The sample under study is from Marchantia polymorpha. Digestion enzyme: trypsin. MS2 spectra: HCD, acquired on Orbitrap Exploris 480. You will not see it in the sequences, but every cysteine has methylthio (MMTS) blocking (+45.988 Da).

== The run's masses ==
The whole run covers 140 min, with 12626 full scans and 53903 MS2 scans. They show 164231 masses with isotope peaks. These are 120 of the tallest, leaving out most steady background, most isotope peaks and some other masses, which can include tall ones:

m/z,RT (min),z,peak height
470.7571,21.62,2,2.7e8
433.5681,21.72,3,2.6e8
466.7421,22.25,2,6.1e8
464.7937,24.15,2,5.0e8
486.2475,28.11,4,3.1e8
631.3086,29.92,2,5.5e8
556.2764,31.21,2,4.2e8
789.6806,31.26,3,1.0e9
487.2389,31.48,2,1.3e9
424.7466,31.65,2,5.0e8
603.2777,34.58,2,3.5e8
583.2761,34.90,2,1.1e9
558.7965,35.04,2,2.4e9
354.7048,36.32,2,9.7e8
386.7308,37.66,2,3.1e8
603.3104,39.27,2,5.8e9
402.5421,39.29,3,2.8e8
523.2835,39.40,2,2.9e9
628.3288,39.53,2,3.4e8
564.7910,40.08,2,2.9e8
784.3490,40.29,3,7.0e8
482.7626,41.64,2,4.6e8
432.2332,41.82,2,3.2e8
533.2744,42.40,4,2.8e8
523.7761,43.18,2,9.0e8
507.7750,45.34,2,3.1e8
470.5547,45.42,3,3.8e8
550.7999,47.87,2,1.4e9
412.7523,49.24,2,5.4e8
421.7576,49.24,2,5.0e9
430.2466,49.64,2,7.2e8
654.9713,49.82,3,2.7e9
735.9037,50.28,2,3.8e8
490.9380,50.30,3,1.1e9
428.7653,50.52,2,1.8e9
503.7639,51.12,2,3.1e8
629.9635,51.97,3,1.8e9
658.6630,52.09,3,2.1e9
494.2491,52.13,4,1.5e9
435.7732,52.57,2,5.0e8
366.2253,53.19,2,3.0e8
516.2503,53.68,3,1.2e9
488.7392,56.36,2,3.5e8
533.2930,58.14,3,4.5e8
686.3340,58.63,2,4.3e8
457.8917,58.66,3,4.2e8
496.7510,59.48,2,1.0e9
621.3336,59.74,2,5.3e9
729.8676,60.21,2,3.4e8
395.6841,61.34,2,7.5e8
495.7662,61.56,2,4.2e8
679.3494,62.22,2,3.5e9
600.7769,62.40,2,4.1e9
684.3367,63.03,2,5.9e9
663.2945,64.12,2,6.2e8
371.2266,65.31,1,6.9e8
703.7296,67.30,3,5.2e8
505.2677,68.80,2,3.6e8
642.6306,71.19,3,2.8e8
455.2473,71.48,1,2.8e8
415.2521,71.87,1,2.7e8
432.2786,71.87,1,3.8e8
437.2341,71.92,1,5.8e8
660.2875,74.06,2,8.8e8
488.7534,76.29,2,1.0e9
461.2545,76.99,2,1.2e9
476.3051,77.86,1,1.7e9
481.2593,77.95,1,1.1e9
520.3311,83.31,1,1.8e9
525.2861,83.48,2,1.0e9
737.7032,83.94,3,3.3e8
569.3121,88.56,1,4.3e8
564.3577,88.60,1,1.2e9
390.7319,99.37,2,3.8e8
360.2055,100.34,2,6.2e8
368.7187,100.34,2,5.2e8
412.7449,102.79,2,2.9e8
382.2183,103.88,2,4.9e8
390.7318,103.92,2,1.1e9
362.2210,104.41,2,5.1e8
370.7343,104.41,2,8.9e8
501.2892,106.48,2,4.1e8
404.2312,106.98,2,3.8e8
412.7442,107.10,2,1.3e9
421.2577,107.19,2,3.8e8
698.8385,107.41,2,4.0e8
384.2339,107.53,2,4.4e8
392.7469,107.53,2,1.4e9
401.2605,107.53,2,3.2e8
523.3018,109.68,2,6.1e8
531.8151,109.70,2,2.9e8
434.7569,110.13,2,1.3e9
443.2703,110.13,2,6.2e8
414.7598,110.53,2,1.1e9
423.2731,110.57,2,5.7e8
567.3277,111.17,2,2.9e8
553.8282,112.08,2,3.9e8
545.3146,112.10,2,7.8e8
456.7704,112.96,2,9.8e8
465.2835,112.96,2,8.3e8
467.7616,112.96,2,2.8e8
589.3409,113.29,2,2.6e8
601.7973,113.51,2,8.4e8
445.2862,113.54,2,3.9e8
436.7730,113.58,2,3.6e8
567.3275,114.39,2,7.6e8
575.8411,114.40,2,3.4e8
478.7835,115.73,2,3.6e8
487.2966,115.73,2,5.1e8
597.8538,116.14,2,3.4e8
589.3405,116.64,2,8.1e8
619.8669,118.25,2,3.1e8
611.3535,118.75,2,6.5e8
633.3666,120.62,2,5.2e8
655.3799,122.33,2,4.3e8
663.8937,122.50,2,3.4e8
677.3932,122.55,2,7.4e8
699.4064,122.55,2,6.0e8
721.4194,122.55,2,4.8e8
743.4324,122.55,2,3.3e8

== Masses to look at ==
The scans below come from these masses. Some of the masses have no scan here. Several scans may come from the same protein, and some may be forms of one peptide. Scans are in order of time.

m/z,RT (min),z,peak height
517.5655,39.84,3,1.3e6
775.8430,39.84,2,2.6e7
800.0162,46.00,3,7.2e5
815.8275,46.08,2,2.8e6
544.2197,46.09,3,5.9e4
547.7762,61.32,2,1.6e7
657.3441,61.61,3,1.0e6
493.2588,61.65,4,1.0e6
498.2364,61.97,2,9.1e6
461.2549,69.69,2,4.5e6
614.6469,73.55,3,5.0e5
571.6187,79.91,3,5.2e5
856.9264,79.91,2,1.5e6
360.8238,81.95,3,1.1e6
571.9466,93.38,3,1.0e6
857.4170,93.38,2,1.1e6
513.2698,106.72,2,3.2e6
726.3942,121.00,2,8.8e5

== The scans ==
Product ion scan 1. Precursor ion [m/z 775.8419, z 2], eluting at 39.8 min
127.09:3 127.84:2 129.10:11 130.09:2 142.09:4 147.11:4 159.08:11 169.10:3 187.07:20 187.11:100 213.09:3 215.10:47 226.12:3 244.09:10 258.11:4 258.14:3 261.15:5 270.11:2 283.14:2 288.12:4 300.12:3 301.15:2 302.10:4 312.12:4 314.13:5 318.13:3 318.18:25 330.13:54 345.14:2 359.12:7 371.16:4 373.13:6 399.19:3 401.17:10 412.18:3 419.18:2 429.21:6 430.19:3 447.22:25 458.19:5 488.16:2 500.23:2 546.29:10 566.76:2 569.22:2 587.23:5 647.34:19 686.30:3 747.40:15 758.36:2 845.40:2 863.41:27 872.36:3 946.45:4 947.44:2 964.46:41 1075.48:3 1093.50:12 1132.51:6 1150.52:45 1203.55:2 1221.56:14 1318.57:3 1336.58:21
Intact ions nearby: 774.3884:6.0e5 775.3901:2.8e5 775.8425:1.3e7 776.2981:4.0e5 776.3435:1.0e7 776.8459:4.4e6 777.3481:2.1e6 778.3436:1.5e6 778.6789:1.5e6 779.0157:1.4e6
Call: DVDAGETSETVEGNK (very strong)
Source protein: DEK-C domain-containing protein (AXG93_2958s1190, A0A176VFR9)
Annotated peaks:
129.10: y1-H2O
130.09: y1-NH3
147.11: y1
159.08: DA-CO internal
187.07: DA internal
187.11: a2
215.10: b2
244.09: DAG internal
258.11: AGE internal
261.15: y2
270.11: GET-H2O internal
288.12: GET internal
300.12: ETS-H2O internal
301.15: y3-NH3
312.12: b3-H2O
318.13: ETS internal
318.18: y3
330.13: b3
373.13: DAGE internal
401.17: b4
419.18: TSET internal
429.21: y4-H2O
430.19: y4-NH3
447.22: y4
458.19: b5
546.29: y5
566.76: y11-H2O++
569.22: b6-H2O
587.23: b6
647.34: y6
758.36: y7-H2O
845.40: y8-H2O
863.41: y8
946.45: y9-H2O
947.44: y9-NH3
964.46: y9
1075.48: y10-H2O
1093.50: y10
1132.51: y11-H2O
1150.52: y11
1203.55: y12-H2O
1221.56: y12
1318.57: y13-H2O
1336.58: y13

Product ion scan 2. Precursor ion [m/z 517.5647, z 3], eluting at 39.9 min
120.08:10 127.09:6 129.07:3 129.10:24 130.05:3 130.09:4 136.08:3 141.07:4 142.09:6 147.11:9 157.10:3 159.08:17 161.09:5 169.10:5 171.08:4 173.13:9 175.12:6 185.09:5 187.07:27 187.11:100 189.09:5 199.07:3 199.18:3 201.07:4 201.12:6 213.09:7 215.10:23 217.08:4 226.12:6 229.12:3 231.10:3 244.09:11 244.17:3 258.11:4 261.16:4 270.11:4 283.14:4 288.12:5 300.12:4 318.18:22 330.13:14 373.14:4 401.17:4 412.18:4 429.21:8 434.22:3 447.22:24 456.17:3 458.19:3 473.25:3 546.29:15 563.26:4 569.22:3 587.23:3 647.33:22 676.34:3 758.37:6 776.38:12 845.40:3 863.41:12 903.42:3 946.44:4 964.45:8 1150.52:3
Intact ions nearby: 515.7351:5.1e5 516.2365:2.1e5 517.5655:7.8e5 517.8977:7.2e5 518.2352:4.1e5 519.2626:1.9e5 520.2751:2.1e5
Same neutral mass as scan 1, at another charge and at about the same time. Shared peaks include scan 1's y2, y3, y4, y5, y6, y8, y9 and y11.
Call: DVDAGETSETVEGNK (very strong)
Source protein: DEK-C domain-containing protein (AXG93_2958s1190, A0A176VFR9)
Annotated peaks:
129.07: AG internal
129.10: y1-H2O
130.09: y1-NH3
147.11: y1
159.08: DA-CO internal
161.09: TS-CO internal
171.08: TS-H2O internal
173.13: TV-CO internal
187.07: DA internal
187.11: a2
189.09: TS internal
199.07: SE-H2O internal
201.12: TV internal
213.09: ET-H2O internal
215.10: b2
217.08: SE internal
229.12: VE internal
231.10: ET internal
244.09: DAG internal
258.11: AGE internal
261.16: y2
270.11: GET-H2O internal
288.12: GET internal
318.18: y3
330.13: b3
373.14: DAGE internal
401.17: b4
429.21: y4-H2O
447.22: y4
458.19: b5
546.29: y5
569.22: b6-H2O
587.23: b6
647.33: y6
758.37: y7-H2O
776.38: y7
845.40: y8-H2O
863.41: y8
946.44: y9-H2O
964.45: y9
1150.52: y11

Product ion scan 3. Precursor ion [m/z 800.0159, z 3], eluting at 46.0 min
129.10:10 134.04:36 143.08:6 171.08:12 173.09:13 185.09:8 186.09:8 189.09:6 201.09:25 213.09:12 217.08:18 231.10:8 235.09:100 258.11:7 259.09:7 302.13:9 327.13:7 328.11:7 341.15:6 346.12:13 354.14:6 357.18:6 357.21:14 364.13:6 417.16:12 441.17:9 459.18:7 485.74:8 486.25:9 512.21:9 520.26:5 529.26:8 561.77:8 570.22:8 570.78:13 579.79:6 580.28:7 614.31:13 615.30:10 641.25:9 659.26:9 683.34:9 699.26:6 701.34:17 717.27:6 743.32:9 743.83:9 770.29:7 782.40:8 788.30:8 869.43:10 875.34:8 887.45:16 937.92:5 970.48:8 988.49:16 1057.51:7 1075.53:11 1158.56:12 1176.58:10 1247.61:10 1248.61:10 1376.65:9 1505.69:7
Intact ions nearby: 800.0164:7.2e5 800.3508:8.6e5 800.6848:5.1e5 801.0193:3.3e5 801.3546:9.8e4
Call: KEVEQSVSTSTAEETGDGGAAETD (very strong)
Source protein: DEK-C domain-containing protein (AXG93_2958s1190, A0A176VFR9)
Annotated peaks:
134.04: y1
143.08: AA internal
171.08: ST-H2O internal
173.09: TA internal
186.09: GGA internal
189.09: ST internal
201.09: AE internal
213.09: ET-H2O internal
217.08: y2-H2O
231.10: ET internal
235.09: y2
258.11: EQ internal
259.09: EE internal
302.13: TAE internal
346.12: y3-H2O
357.18: VEQ internal
357.21: b3
364.13: y3
417.16: y4-H2O
485.74: b9-H2O++
486.25: b4
529.26: b10-H2O++
579.79: b11-H2O++
580.28: b11-H2O++ M+1
614.31: b5
615.30: b12-H2O++
683.34: b6-H2O
701.34: b6
717.27: y8-H2O
782.40: b7-H2O
869.43: b8-H2O
875.34: y10-H2O
887.45: b8
937.92: b19-H2O++
970.48: b9-H2O
988.49: b9
1057.51: b10-H2O
1075.53: b10
1158.56: b11-H2O
1176.58: b11
1247.61: b12
1248.61: b12 M+1
1376.65: b13
1505.69: b14

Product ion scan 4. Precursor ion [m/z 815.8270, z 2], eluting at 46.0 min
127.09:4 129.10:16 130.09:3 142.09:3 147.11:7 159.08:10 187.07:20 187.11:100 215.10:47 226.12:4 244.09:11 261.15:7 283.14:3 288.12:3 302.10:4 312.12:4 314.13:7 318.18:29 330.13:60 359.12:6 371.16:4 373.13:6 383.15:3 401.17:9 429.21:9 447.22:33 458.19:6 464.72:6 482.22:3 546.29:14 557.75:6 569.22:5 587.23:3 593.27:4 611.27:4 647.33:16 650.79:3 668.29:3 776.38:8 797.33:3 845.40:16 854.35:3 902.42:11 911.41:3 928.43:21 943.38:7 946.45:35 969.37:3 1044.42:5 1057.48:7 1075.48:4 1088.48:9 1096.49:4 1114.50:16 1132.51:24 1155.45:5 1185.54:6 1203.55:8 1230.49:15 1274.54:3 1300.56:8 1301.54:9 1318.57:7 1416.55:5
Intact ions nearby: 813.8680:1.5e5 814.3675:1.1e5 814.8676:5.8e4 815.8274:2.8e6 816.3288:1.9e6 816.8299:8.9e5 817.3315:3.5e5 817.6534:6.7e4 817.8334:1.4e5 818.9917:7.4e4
Against scan 2, this peptide measures about 79.97 Da heavier. Recurring here: that scan's b6, y1, y2, y3, y4, y5, y6 and y7. Moved by the same mass: that scan's y8 to 943.38, y9 to 1044.42, y11 to 1230.49.
Call: DVDAGETS[Phospho]ETVEGNK (very strong)
Source protein: DEK-C domain-containing protein (AXG93_2958s1190, A0A176VFR9)
Annotated peaks:
129.10: y1-H2O
130.09: y1-NH3
147.11: y1
159.08: DA-CO internal
187.07: DA internal
187.11: a2
215.10: b2
244.09: DAG internal
261.15: y2
288.12: GET internal
312.12: b3-H2O
318.18: y3
330.13: b3
373.13: DAGE internal
383.15: b4-H2O
401.17: b4
429.21: y4-H2O
447.22: y4
458.19: b5
546.29: y5
569.22: b6-H2O
587.23: b6
647.33: y6
776.38: y7
845.40: y8-H3PO4
943.38: y8
946.45: y9-H3PO4
1044.42: y9
1075.48: y10-H3PO4
1132.51: y11-H3PO4
1155.45: y10-H2O
1203.55: y12-H3PO4
1230.49: y11
1318.57: y13-H3PO4
1416.55: y13

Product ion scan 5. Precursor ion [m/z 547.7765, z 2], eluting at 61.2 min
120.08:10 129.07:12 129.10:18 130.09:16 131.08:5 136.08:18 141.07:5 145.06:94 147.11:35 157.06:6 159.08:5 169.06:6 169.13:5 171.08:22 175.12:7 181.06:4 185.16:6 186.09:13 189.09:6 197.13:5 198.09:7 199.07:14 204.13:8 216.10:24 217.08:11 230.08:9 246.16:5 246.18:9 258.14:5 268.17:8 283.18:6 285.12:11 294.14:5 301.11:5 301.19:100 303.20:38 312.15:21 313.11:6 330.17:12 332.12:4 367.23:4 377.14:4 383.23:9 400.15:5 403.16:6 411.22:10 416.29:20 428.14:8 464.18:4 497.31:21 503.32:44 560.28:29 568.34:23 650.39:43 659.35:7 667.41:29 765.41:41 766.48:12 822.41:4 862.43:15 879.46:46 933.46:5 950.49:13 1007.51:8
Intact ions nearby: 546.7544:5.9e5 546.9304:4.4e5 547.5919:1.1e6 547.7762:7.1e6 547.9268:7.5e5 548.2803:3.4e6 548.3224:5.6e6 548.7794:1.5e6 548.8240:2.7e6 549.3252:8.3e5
Call: SGANDFSLGVK (very strong)
Source protein: DEK-C domain-containing protein (AXG93_2958s1190, A0A176VFR9)
Annotated peaks:
120.08: F immonium
129.07: GA internal
129.10: y1-H2O
130.09: y1-NH3
145.06: b2
147.11: y1
186.09: AN internal
198.09: b3-H2O
216.10: b3
230.08: ND internal
246.18: y2
258.14: SLG internal
301.11: AND internal
303.20: y3
313.11: b4-NH3
377.14: NDF internal
416.29: y4
428.14: b5-NH3
464.18: NDFS internal
503.32: y5
650.39: y6
765.41: y7
862.43: y8-NH3
879.46: y8
933.46: y9-NH3
950.49: y9
1007.51: y10
Probably co-isolated: ESLVVAPVPGK, charge 2, m/z 548.32; its peaks: y2 204.13, b2 217.08, y3 301.19, b3 330.17, y5 497.31, y6 568.34, y7 667.41, y8 766.48

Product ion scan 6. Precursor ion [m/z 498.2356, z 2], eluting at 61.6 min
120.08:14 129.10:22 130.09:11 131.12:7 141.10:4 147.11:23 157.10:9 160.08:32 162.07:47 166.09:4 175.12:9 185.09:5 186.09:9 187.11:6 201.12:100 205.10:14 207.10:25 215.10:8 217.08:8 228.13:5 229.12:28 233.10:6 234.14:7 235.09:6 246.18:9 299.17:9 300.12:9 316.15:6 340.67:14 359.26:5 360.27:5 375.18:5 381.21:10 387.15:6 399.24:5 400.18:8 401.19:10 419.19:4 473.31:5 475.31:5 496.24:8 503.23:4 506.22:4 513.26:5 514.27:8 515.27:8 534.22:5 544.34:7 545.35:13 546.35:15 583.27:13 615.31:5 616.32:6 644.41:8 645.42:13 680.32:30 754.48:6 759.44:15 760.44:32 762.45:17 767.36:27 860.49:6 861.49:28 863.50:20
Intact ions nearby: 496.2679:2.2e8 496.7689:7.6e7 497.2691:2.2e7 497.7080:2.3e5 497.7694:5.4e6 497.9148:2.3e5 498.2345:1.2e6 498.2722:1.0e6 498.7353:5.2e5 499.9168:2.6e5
Call: DLSPSDFSK (very strong)
Source protein: DEK-C domain-containing protein (AXG93_2958s1190, A0A176VFR9)
Annotated peaks:
120.08: F immonium
129.10: y1-H2O
130.09: y1-NH3
147.11: y1
201.12: a2
229.12: b2
234.14: y2
300.12: PSD internal
316.15: b3
340.67: y6++
375.18: y7-H2O++
381.21: y3
387.15: SPSD internal
496.24: y4
534.22: PSDFS internal
583.27: y5
680.32: y6
767.36: y7

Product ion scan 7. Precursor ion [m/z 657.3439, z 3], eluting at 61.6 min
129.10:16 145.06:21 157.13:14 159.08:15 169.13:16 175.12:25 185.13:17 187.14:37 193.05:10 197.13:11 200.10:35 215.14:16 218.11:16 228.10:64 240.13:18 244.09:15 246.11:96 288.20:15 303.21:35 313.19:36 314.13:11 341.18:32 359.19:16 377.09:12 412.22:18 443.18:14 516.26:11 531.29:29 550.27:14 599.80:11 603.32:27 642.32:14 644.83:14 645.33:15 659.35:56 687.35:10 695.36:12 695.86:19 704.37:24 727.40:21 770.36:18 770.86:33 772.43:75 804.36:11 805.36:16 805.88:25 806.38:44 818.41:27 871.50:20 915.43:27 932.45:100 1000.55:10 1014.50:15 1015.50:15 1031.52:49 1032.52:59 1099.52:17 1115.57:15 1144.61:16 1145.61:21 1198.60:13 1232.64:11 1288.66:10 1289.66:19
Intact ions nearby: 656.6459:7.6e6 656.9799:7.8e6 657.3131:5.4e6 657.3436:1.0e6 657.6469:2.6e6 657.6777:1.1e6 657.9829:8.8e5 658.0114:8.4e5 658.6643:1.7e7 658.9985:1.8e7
Call: KKN[Deamidated]GDIPTDEVLQNEIR (strong)
Source protein: DEK-C domain-containing protein (AXG93_2958s1190, A0A176VFR9)
Annotated peaks:
129.10: b2++
175.12: y1
288.20: y2
314.13: PTD internal
412.22: b4-NH3
443.18: PTDE internal
531.29: y4
550.27: b10++
599.80: b11++
642.32: y5-NH3
659.35: y5
772.43: y6
871.50: y7
1000.55: y8
1099.52: b10
1115.57: y9
1198.60: b11

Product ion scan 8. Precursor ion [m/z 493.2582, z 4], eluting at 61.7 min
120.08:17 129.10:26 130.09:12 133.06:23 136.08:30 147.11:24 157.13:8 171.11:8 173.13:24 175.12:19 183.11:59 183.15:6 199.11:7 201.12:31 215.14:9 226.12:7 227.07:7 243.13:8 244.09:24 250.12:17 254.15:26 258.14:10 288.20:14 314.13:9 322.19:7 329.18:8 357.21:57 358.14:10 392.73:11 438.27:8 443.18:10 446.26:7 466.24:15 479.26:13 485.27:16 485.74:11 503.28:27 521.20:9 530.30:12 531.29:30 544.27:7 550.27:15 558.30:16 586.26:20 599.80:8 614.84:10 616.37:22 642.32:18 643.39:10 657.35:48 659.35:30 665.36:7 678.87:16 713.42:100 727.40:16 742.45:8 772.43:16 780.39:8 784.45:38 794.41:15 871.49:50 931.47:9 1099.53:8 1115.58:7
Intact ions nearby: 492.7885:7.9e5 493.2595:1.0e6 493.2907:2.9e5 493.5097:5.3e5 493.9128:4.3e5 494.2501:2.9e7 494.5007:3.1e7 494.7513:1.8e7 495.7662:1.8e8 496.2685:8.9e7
The same neutral mass as scan 7, in a different charge state and at about the same time. Recurring here: scan 7's b10, b10++, b11++, y1, y2, y4, y5 and y6.
Call: KKN[Deamidated]GDIPTDEVLQNEIR (strong)
Source protein: DEK-C domain-containing protein (AXG93_2958s1190, A0A176VFR9)
Annotated peaks:
129.10: b2++
175.12: y1
288.20: y2
314.13: PTD internal
329.18: b6++
443.18: PTDE internal
485.74: b9++
531.29: y4
544.27: b5
550.27: b10++
599.80: b11++
642.32: y5-NH3
657.35: b6
659.35: y5
772.43: y6
1099.53: b10

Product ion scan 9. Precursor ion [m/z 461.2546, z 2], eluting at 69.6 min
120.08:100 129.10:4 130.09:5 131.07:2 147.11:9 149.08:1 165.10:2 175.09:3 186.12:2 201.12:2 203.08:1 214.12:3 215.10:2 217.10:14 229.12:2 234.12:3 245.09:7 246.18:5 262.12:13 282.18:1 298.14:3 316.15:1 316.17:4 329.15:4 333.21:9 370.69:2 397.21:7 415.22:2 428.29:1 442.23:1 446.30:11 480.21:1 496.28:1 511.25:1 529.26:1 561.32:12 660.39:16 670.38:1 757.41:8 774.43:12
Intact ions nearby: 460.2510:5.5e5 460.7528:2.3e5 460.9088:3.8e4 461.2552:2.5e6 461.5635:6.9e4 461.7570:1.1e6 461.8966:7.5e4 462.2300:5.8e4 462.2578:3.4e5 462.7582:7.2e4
Call: FNVDLSVK (very strong)
Source protein: DEK-C domain-containing protein (AXG93_2958s1190, A0A176VFR9)
Annotated peaks:
120.08: F immonium
129.10: y1-H2O
130.09: y1-NH3
147.11: y1
186.12: NV-CO internal
201.12: LS internal
214.12: NV internal
215.10: VD internal
229.12: DL internal
234.12: a2
245.09: b2-NH3
246.18: y2
262.12: b2
298.14: DLS-H2O internal
316.15: DLS internal
329.15: NVD internal
333.21: y3
415.22: VDLS internal
428.29: y4-H2O
442.23: NVDL internal
446.30: y4
561.32: y5
660.39: y6
757.41: y7-NH3
774.43: y7

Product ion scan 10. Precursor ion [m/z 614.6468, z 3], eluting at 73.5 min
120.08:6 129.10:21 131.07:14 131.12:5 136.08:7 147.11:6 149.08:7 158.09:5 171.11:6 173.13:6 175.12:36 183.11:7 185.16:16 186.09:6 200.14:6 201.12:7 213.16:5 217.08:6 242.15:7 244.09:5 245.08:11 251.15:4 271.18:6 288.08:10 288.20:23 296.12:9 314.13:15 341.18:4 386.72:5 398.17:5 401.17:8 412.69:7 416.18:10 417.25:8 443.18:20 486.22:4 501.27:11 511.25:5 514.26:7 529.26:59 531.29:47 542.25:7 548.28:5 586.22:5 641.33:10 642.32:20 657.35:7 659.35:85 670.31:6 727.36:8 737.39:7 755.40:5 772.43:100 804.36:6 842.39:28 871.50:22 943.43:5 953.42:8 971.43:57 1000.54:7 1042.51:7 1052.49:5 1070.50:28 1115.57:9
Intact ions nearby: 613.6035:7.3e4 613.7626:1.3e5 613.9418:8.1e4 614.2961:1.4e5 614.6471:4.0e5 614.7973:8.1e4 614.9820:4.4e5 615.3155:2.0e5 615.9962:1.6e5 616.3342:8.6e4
Against scan 8, this peptide measures about 128.09 Da lighter. The peaks in common include that scan's y1, y2, y4, y5 and y6. Moved by the same mass, divided by the ion's charge: that scan's b5 to 416.18 (b4 here), b6 to 529.26 (b5 here), b10 to 971.43 (b9 here), b10++ to 486.22 (b9++ here).
Call: KN[Deamidated]GDIPTDEVLQNEIR (strong)
Source protein: DEK-C domain-containing protein (AXG93_2958s1190, A0A176VFR9)
Annotated peaks:
158.09: y1-NH3
175.12: y1
185.16: VL-CO internal
213.16: VL internal
217.08: TD internal
242.15: LQ internal
244.09: NE internal
245.08: DE internal
271.18: y2-NH3
288.08: N[Deamidated]GD internal
288.20: y2
296.12: PTD-H2O internal
314.13: PTD internal
386.72: y6++
398.17: b4-H2O
401.17: N[Deamidated]GDI internal
412.69: b8-H2O++
416.18: b4
417.25: y3
443.18: PTDE internal
486.22: b9++
501.27: a5
511.25: b5-H2O
514.26: y4-NH3
529.26: b5
531.29: y4
542.25: PTDEV internal
641.33: y5-H2O
642.32: y5-NH3
659.35: y5
727.36: b7
755.40: y6-NH3
772.43: y6
842.39: b8
871.50: y7
943.43: a9
953.42: b9-H2O
971.43: b9
1000.54: y8
1042.51: a10
1052.49: b10-H2O
1070.50: b10
1115.57: y9

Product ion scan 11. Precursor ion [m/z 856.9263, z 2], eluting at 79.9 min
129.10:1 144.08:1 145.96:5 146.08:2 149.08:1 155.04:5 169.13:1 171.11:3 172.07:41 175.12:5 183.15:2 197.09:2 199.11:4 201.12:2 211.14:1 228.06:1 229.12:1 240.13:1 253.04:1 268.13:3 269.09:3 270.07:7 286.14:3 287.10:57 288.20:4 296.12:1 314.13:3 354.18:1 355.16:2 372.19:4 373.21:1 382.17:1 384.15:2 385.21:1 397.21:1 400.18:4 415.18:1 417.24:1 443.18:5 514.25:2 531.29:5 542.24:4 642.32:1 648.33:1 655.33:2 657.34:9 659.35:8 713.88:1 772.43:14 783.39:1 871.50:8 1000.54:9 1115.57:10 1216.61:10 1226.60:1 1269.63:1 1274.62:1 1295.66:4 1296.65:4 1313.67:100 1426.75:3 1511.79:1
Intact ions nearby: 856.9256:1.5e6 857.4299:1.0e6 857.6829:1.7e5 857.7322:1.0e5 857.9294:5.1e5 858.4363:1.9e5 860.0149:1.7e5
Relative to scan 10, the neutral mass is about 129.08 Da lighter. Recurring here: scan 10's y2, y3, y4, y5, y6, y7, y8 and y9. Moved by the same mass: that scan's b4 to 287.10 (b3 here), b5 to 400.18 (b4 here).
Call: NGDIPTDEVLQNEIR (very strong)
Source protein: DEK-C domain-containing protein (AXG93_2958s1190, A0A176VFR9)
Annotated peaks:
144.08: a2
155.04: b2-NH3
171.11: PT-CO internal
172.07: b2
175.12: y1
183.15: IP-CO internal
199.11: PT internal
201.12: DI-CO internal
211.14: IP internal
229.12: DI internal
269.09: b3-H2O
270.07: b3-NH3
286.14: GDI internal
287.10: b3
288.20: y2
296.12: PTD-H2O internal
314.13: PTD internal
372.19: a4
382.17: b4-H2O
400.18: b4
417.24: y3
443.18: PTDE internal
531.29: y4
542.24: PTDEV internal
642.32: y5-NH3
648.33: y11-H2O++
655.33: PTDEVL internal
657.34: y11++
659.35: y5
713.88: y12++
772.43: y6
871.50: y7
1000.54: y8
1115.57: y9
1216.61: y10
1295.66: y11-H2O
1296.65: y11-NH3
1313.67: y11
1426.75: y12

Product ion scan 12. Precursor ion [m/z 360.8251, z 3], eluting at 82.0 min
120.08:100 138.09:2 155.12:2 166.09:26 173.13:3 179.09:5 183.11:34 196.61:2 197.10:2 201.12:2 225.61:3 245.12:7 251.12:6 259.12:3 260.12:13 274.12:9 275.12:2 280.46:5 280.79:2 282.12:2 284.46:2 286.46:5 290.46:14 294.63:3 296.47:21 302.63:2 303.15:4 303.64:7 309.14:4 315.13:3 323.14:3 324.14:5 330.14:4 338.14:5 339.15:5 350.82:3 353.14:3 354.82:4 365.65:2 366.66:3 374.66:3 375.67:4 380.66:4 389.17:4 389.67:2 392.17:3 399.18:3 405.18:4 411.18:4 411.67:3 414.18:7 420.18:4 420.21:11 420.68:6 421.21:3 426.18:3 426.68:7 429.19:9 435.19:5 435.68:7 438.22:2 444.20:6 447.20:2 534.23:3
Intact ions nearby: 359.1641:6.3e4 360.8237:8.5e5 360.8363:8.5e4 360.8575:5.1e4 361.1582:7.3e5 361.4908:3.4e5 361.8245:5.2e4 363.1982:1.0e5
Call: none found

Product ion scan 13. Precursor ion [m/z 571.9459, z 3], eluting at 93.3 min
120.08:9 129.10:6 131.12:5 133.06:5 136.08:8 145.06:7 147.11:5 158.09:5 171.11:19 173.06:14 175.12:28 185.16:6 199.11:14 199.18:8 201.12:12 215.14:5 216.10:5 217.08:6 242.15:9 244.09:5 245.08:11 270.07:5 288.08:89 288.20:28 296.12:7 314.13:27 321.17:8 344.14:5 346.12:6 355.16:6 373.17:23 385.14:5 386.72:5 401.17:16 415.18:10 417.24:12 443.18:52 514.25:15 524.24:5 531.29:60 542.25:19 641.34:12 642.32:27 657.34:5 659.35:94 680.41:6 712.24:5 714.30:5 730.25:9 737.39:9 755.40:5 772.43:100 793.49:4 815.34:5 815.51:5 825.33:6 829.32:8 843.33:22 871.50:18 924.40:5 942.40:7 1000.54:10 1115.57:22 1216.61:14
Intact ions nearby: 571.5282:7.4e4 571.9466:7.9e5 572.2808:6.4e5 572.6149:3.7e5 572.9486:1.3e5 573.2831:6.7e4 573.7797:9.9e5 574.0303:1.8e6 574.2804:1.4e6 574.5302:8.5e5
Against scan 11, this peptide measures about 0.98 Da heavier. Shared peaks include scan 11's y4, y5, y6, y7, y8, y9, y10 and y11++. Shifted by that mass: scan 11's b2 to 173.06, b3 to 288.08, b4 to 401.17.
Call: N[Deamidated]GDIPTDEVLQNEIR (very strong)
Source protein: DEK-C domain-containing protein (AXG93_2958s1190, A0A176VFR9)
Annotated peaks:
145.06: a2
158.09: y1-NH3
171.11: PT-CO internal
173.06: b2
175.12: y1
199.11: PT internal
216.10: NE-CO internal
217.08: TD internal
242.15: LQ internal
244.09: NE internal
245.08: DE internal
270.07: b3-H2O
288.08: b3
288.20: y2
296.12: PTD-H2O internal
314.13: PTD internal
321.17: y5-H2O++
344.14: DEV internal
346.12: TDE internal
373.17: a4
386.72: y6++
401.17: b4
417.24: y3
443.18: PTDE internal
531.29: y4
542.25: PTDEV internal
641.34: y5-H2O
642.32: y5-NH3
657.34: y11++
659.35: y5
714.30: b7
755.40: y6-NH3
772.43: y6
815.34: a8
825.33: b8-H2O
843.33: b8
871.50: y7
924.40: b9-H2O
942.40: b9
1000.54: y8
1115.57: y9
1216.61: y10

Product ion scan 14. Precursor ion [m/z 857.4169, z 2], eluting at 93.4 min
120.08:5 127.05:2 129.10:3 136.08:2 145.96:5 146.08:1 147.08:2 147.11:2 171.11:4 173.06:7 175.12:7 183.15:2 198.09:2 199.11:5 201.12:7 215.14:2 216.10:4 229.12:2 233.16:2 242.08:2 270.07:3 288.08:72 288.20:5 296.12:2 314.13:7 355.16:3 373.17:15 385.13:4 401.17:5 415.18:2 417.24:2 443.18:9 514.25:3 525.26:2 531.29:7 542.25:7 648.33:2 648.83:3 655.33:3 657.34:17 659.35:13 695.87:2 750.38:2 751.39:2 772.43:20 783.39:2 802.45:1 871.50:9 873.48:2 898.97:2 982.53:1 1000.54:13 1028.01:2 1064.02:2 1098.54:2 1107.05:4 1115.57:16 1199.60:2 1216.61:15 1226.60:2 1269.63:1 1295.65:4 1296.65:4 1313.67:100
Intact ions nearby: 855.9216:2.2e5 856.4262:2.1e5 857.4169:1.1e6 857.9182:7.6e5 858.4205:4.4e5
The same neutral mass as scan 13, at another charge and at about the same time. The peaks in common include that scan's y4, y5, y6, y7, y8, y9, y10 and y11++.
Call: N[Deamidated]GDIPTDEVLQNEIR (very strong)
Source protein: DEK-C domain-containing protein (AXG93_2958s1190, A0A176VFR9)
Annotated peaks:
171.11: PT-CO internal
173.06: b2
175.12: y1
199.11: PT internal
201.12: DI-CO internal
229.12: DI internal
270.07: b3-H2O
288.08: b3
288.20: y2
296.12: PTD-H2O internal
314.13: PTD internal
373.17: a4
401.17: b4
417.24: y3
443.18: PTDE internal
531.29: y4
542.25: PTDEV internal
648.33: y11-H2O++
648.83: y11-NH3++
655.33: PTDEVL internal
657.34: y11++
659.35: y5
772.43: y6
871.50: y7
982.53: y8-H2O
1000.54: y8
1098.54: y9-NH3
1115.57: y9
1199.60: y10-NH3
1216.61: y10
1295.65: y11-H2O
1296.65: y11-NH3
1313.67: y11

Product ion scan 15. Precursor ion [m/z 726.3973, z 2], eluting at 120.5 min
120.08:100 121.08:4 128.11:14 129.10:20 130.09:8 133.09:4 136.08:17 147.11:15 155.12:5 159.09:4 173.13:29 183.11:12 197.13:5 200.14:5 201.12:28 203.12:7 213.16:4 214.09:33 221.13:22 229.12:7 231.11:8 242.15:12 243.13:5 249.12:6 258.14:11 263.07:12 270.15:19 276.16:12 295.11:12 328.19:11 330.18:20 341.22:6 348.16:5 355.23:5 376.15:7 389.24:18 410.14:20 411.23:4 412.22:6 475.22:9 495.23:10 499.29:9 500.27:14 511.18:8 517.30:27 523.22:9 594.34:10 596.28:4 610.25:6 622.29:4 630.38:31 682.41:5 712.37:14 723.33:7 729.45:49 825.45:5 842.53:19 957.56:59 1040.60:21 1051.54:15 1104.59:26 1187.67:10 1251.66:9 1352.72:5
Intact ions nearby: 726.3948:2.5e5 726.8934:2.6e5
Call: VTFM[Oxidation]DIVIQLEK (strong)
Source protein: DEK-C domain-containing protein (AXG93_2958s1190, A0A176VFR9)
Annotated peaks:
120.08: F immonium
129.10: y1-H2O
130.09: y1-NH3
147.11: y1
173.13: a2
183.11: b2-H2O
201.12: b2
213.16: IV internal
221.13: TF-CO internal
229.12: DI internal
231.11: TF-H2O internal
242.15: IQ internal
243.13: LE internal
249.12: TF internal
258.14: y2-H2O
263.07: M[Oxidation]D internal
276.16: y2
295.11: FM[Oxidation] internal
328.19: DIV internal
330.18: b3-H2O
341.22: VIQ internal
355.23: IQL internal
376.15: M[Oxidation]DI internal
389.24: y3
410.14: FM[Oxidation]D internal
475.22: M[Oxidation]DIV internal
495.23: b4
499.29: y4-H2O
500.27: y4-NH3
511.18: TFM[Oxidation]D internal
517.30: y4
523.22: FM[Oxidation]DI internal
610.25: b5
630.38: y5
723.33: b6
729.45: y6
842.53: y7
957.56: y8
1040.60: y9-CH4SO
1104.59: y9
1187.67: y10-CH4SO
1251.66: y10
1352.72: y11

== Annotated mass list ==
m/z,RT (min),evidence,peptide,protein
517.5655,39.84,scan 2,DVDAGETSETVEGNK,DEK-C domain-containing protein (A0A176VFR9)
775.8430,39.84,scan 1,DVDAGETSETVEGNK,DEK-C domain-containing protein (A0A176VFR9)
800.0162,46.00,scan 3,KEVEQSVSTSTAEETGDGGAAETD,DEK-C domain-containing protein (A0A176VFR9)
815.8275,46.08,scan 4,DVDAGETS[Phospho]ETVEGNK,DEK-C domain-containing protein (A0A176VFR9)
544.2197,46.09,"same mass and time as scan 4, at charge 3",DVDAGETS[Phospho]ETVEGNK,DEK-C domain-containing protein (A0A176VFR9)
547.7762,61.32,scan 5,SGANDFSLGVK,DEK-C domain-containing protein (A0A176VFR9)
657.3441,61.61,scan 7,KKN[Deamidated]GDIPTDEVLQNEIR,DEK-C domain-containing protein (A0A176VFR9)
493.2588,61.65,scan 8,KKN[Deamidated]GDIPTDEVLQNEIR,DEK-C domain-containing protein (A0A176VFR9)
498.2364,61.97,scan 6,DLSPSDFSK,DEK-C domain-containing protein (A0A176VFR9)
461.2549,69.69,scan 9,FNVDLSVK,DEK-C domain-containing protein (A0A176VFR9)
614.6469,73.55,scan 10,KN[Deamidated]GDIPTDEVLQNEIR,DEK-C domain-containing protein (A0A176VFR9)
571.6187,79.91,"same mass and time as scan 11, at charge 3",NGDIPTDEVLQNEIR,DEK-C domain-containing protein (A0A176VFR9)
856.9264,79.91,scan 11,NGDIPTDEVLQNEIR,DEK-C domain-containing protein (A0A176VFR9)
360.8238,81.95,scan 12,unassigned,-
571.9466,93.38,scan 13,N[Deamidated]GDIPTDEVLQNEIR,DEK-C domain-containing protein (A0A176VFR9)
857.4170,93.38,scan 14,N[Deamidated]GDIPTDEVLQNEIR,DEK-C domain-containing protein (A0A176VFR9)
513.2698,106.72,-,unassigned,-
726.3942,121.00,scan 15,VTFM[Oxidation]DIVIQLEK,DEK-C domain-containing protein (A0A176VFR9)

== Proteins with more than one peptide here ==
- Scans 1, 2, 3, 4, 5, 6, 7, 8, 9, 10, 11, 13, 14 and 15: 9 peptides of DEK-C domain-containing protein (AXG93_2958s1190, A0A176VFR9). These scans cover residues 517-527, 619-635, 640-660, 662-669, 752-766 and 775-798 of its 798 residues.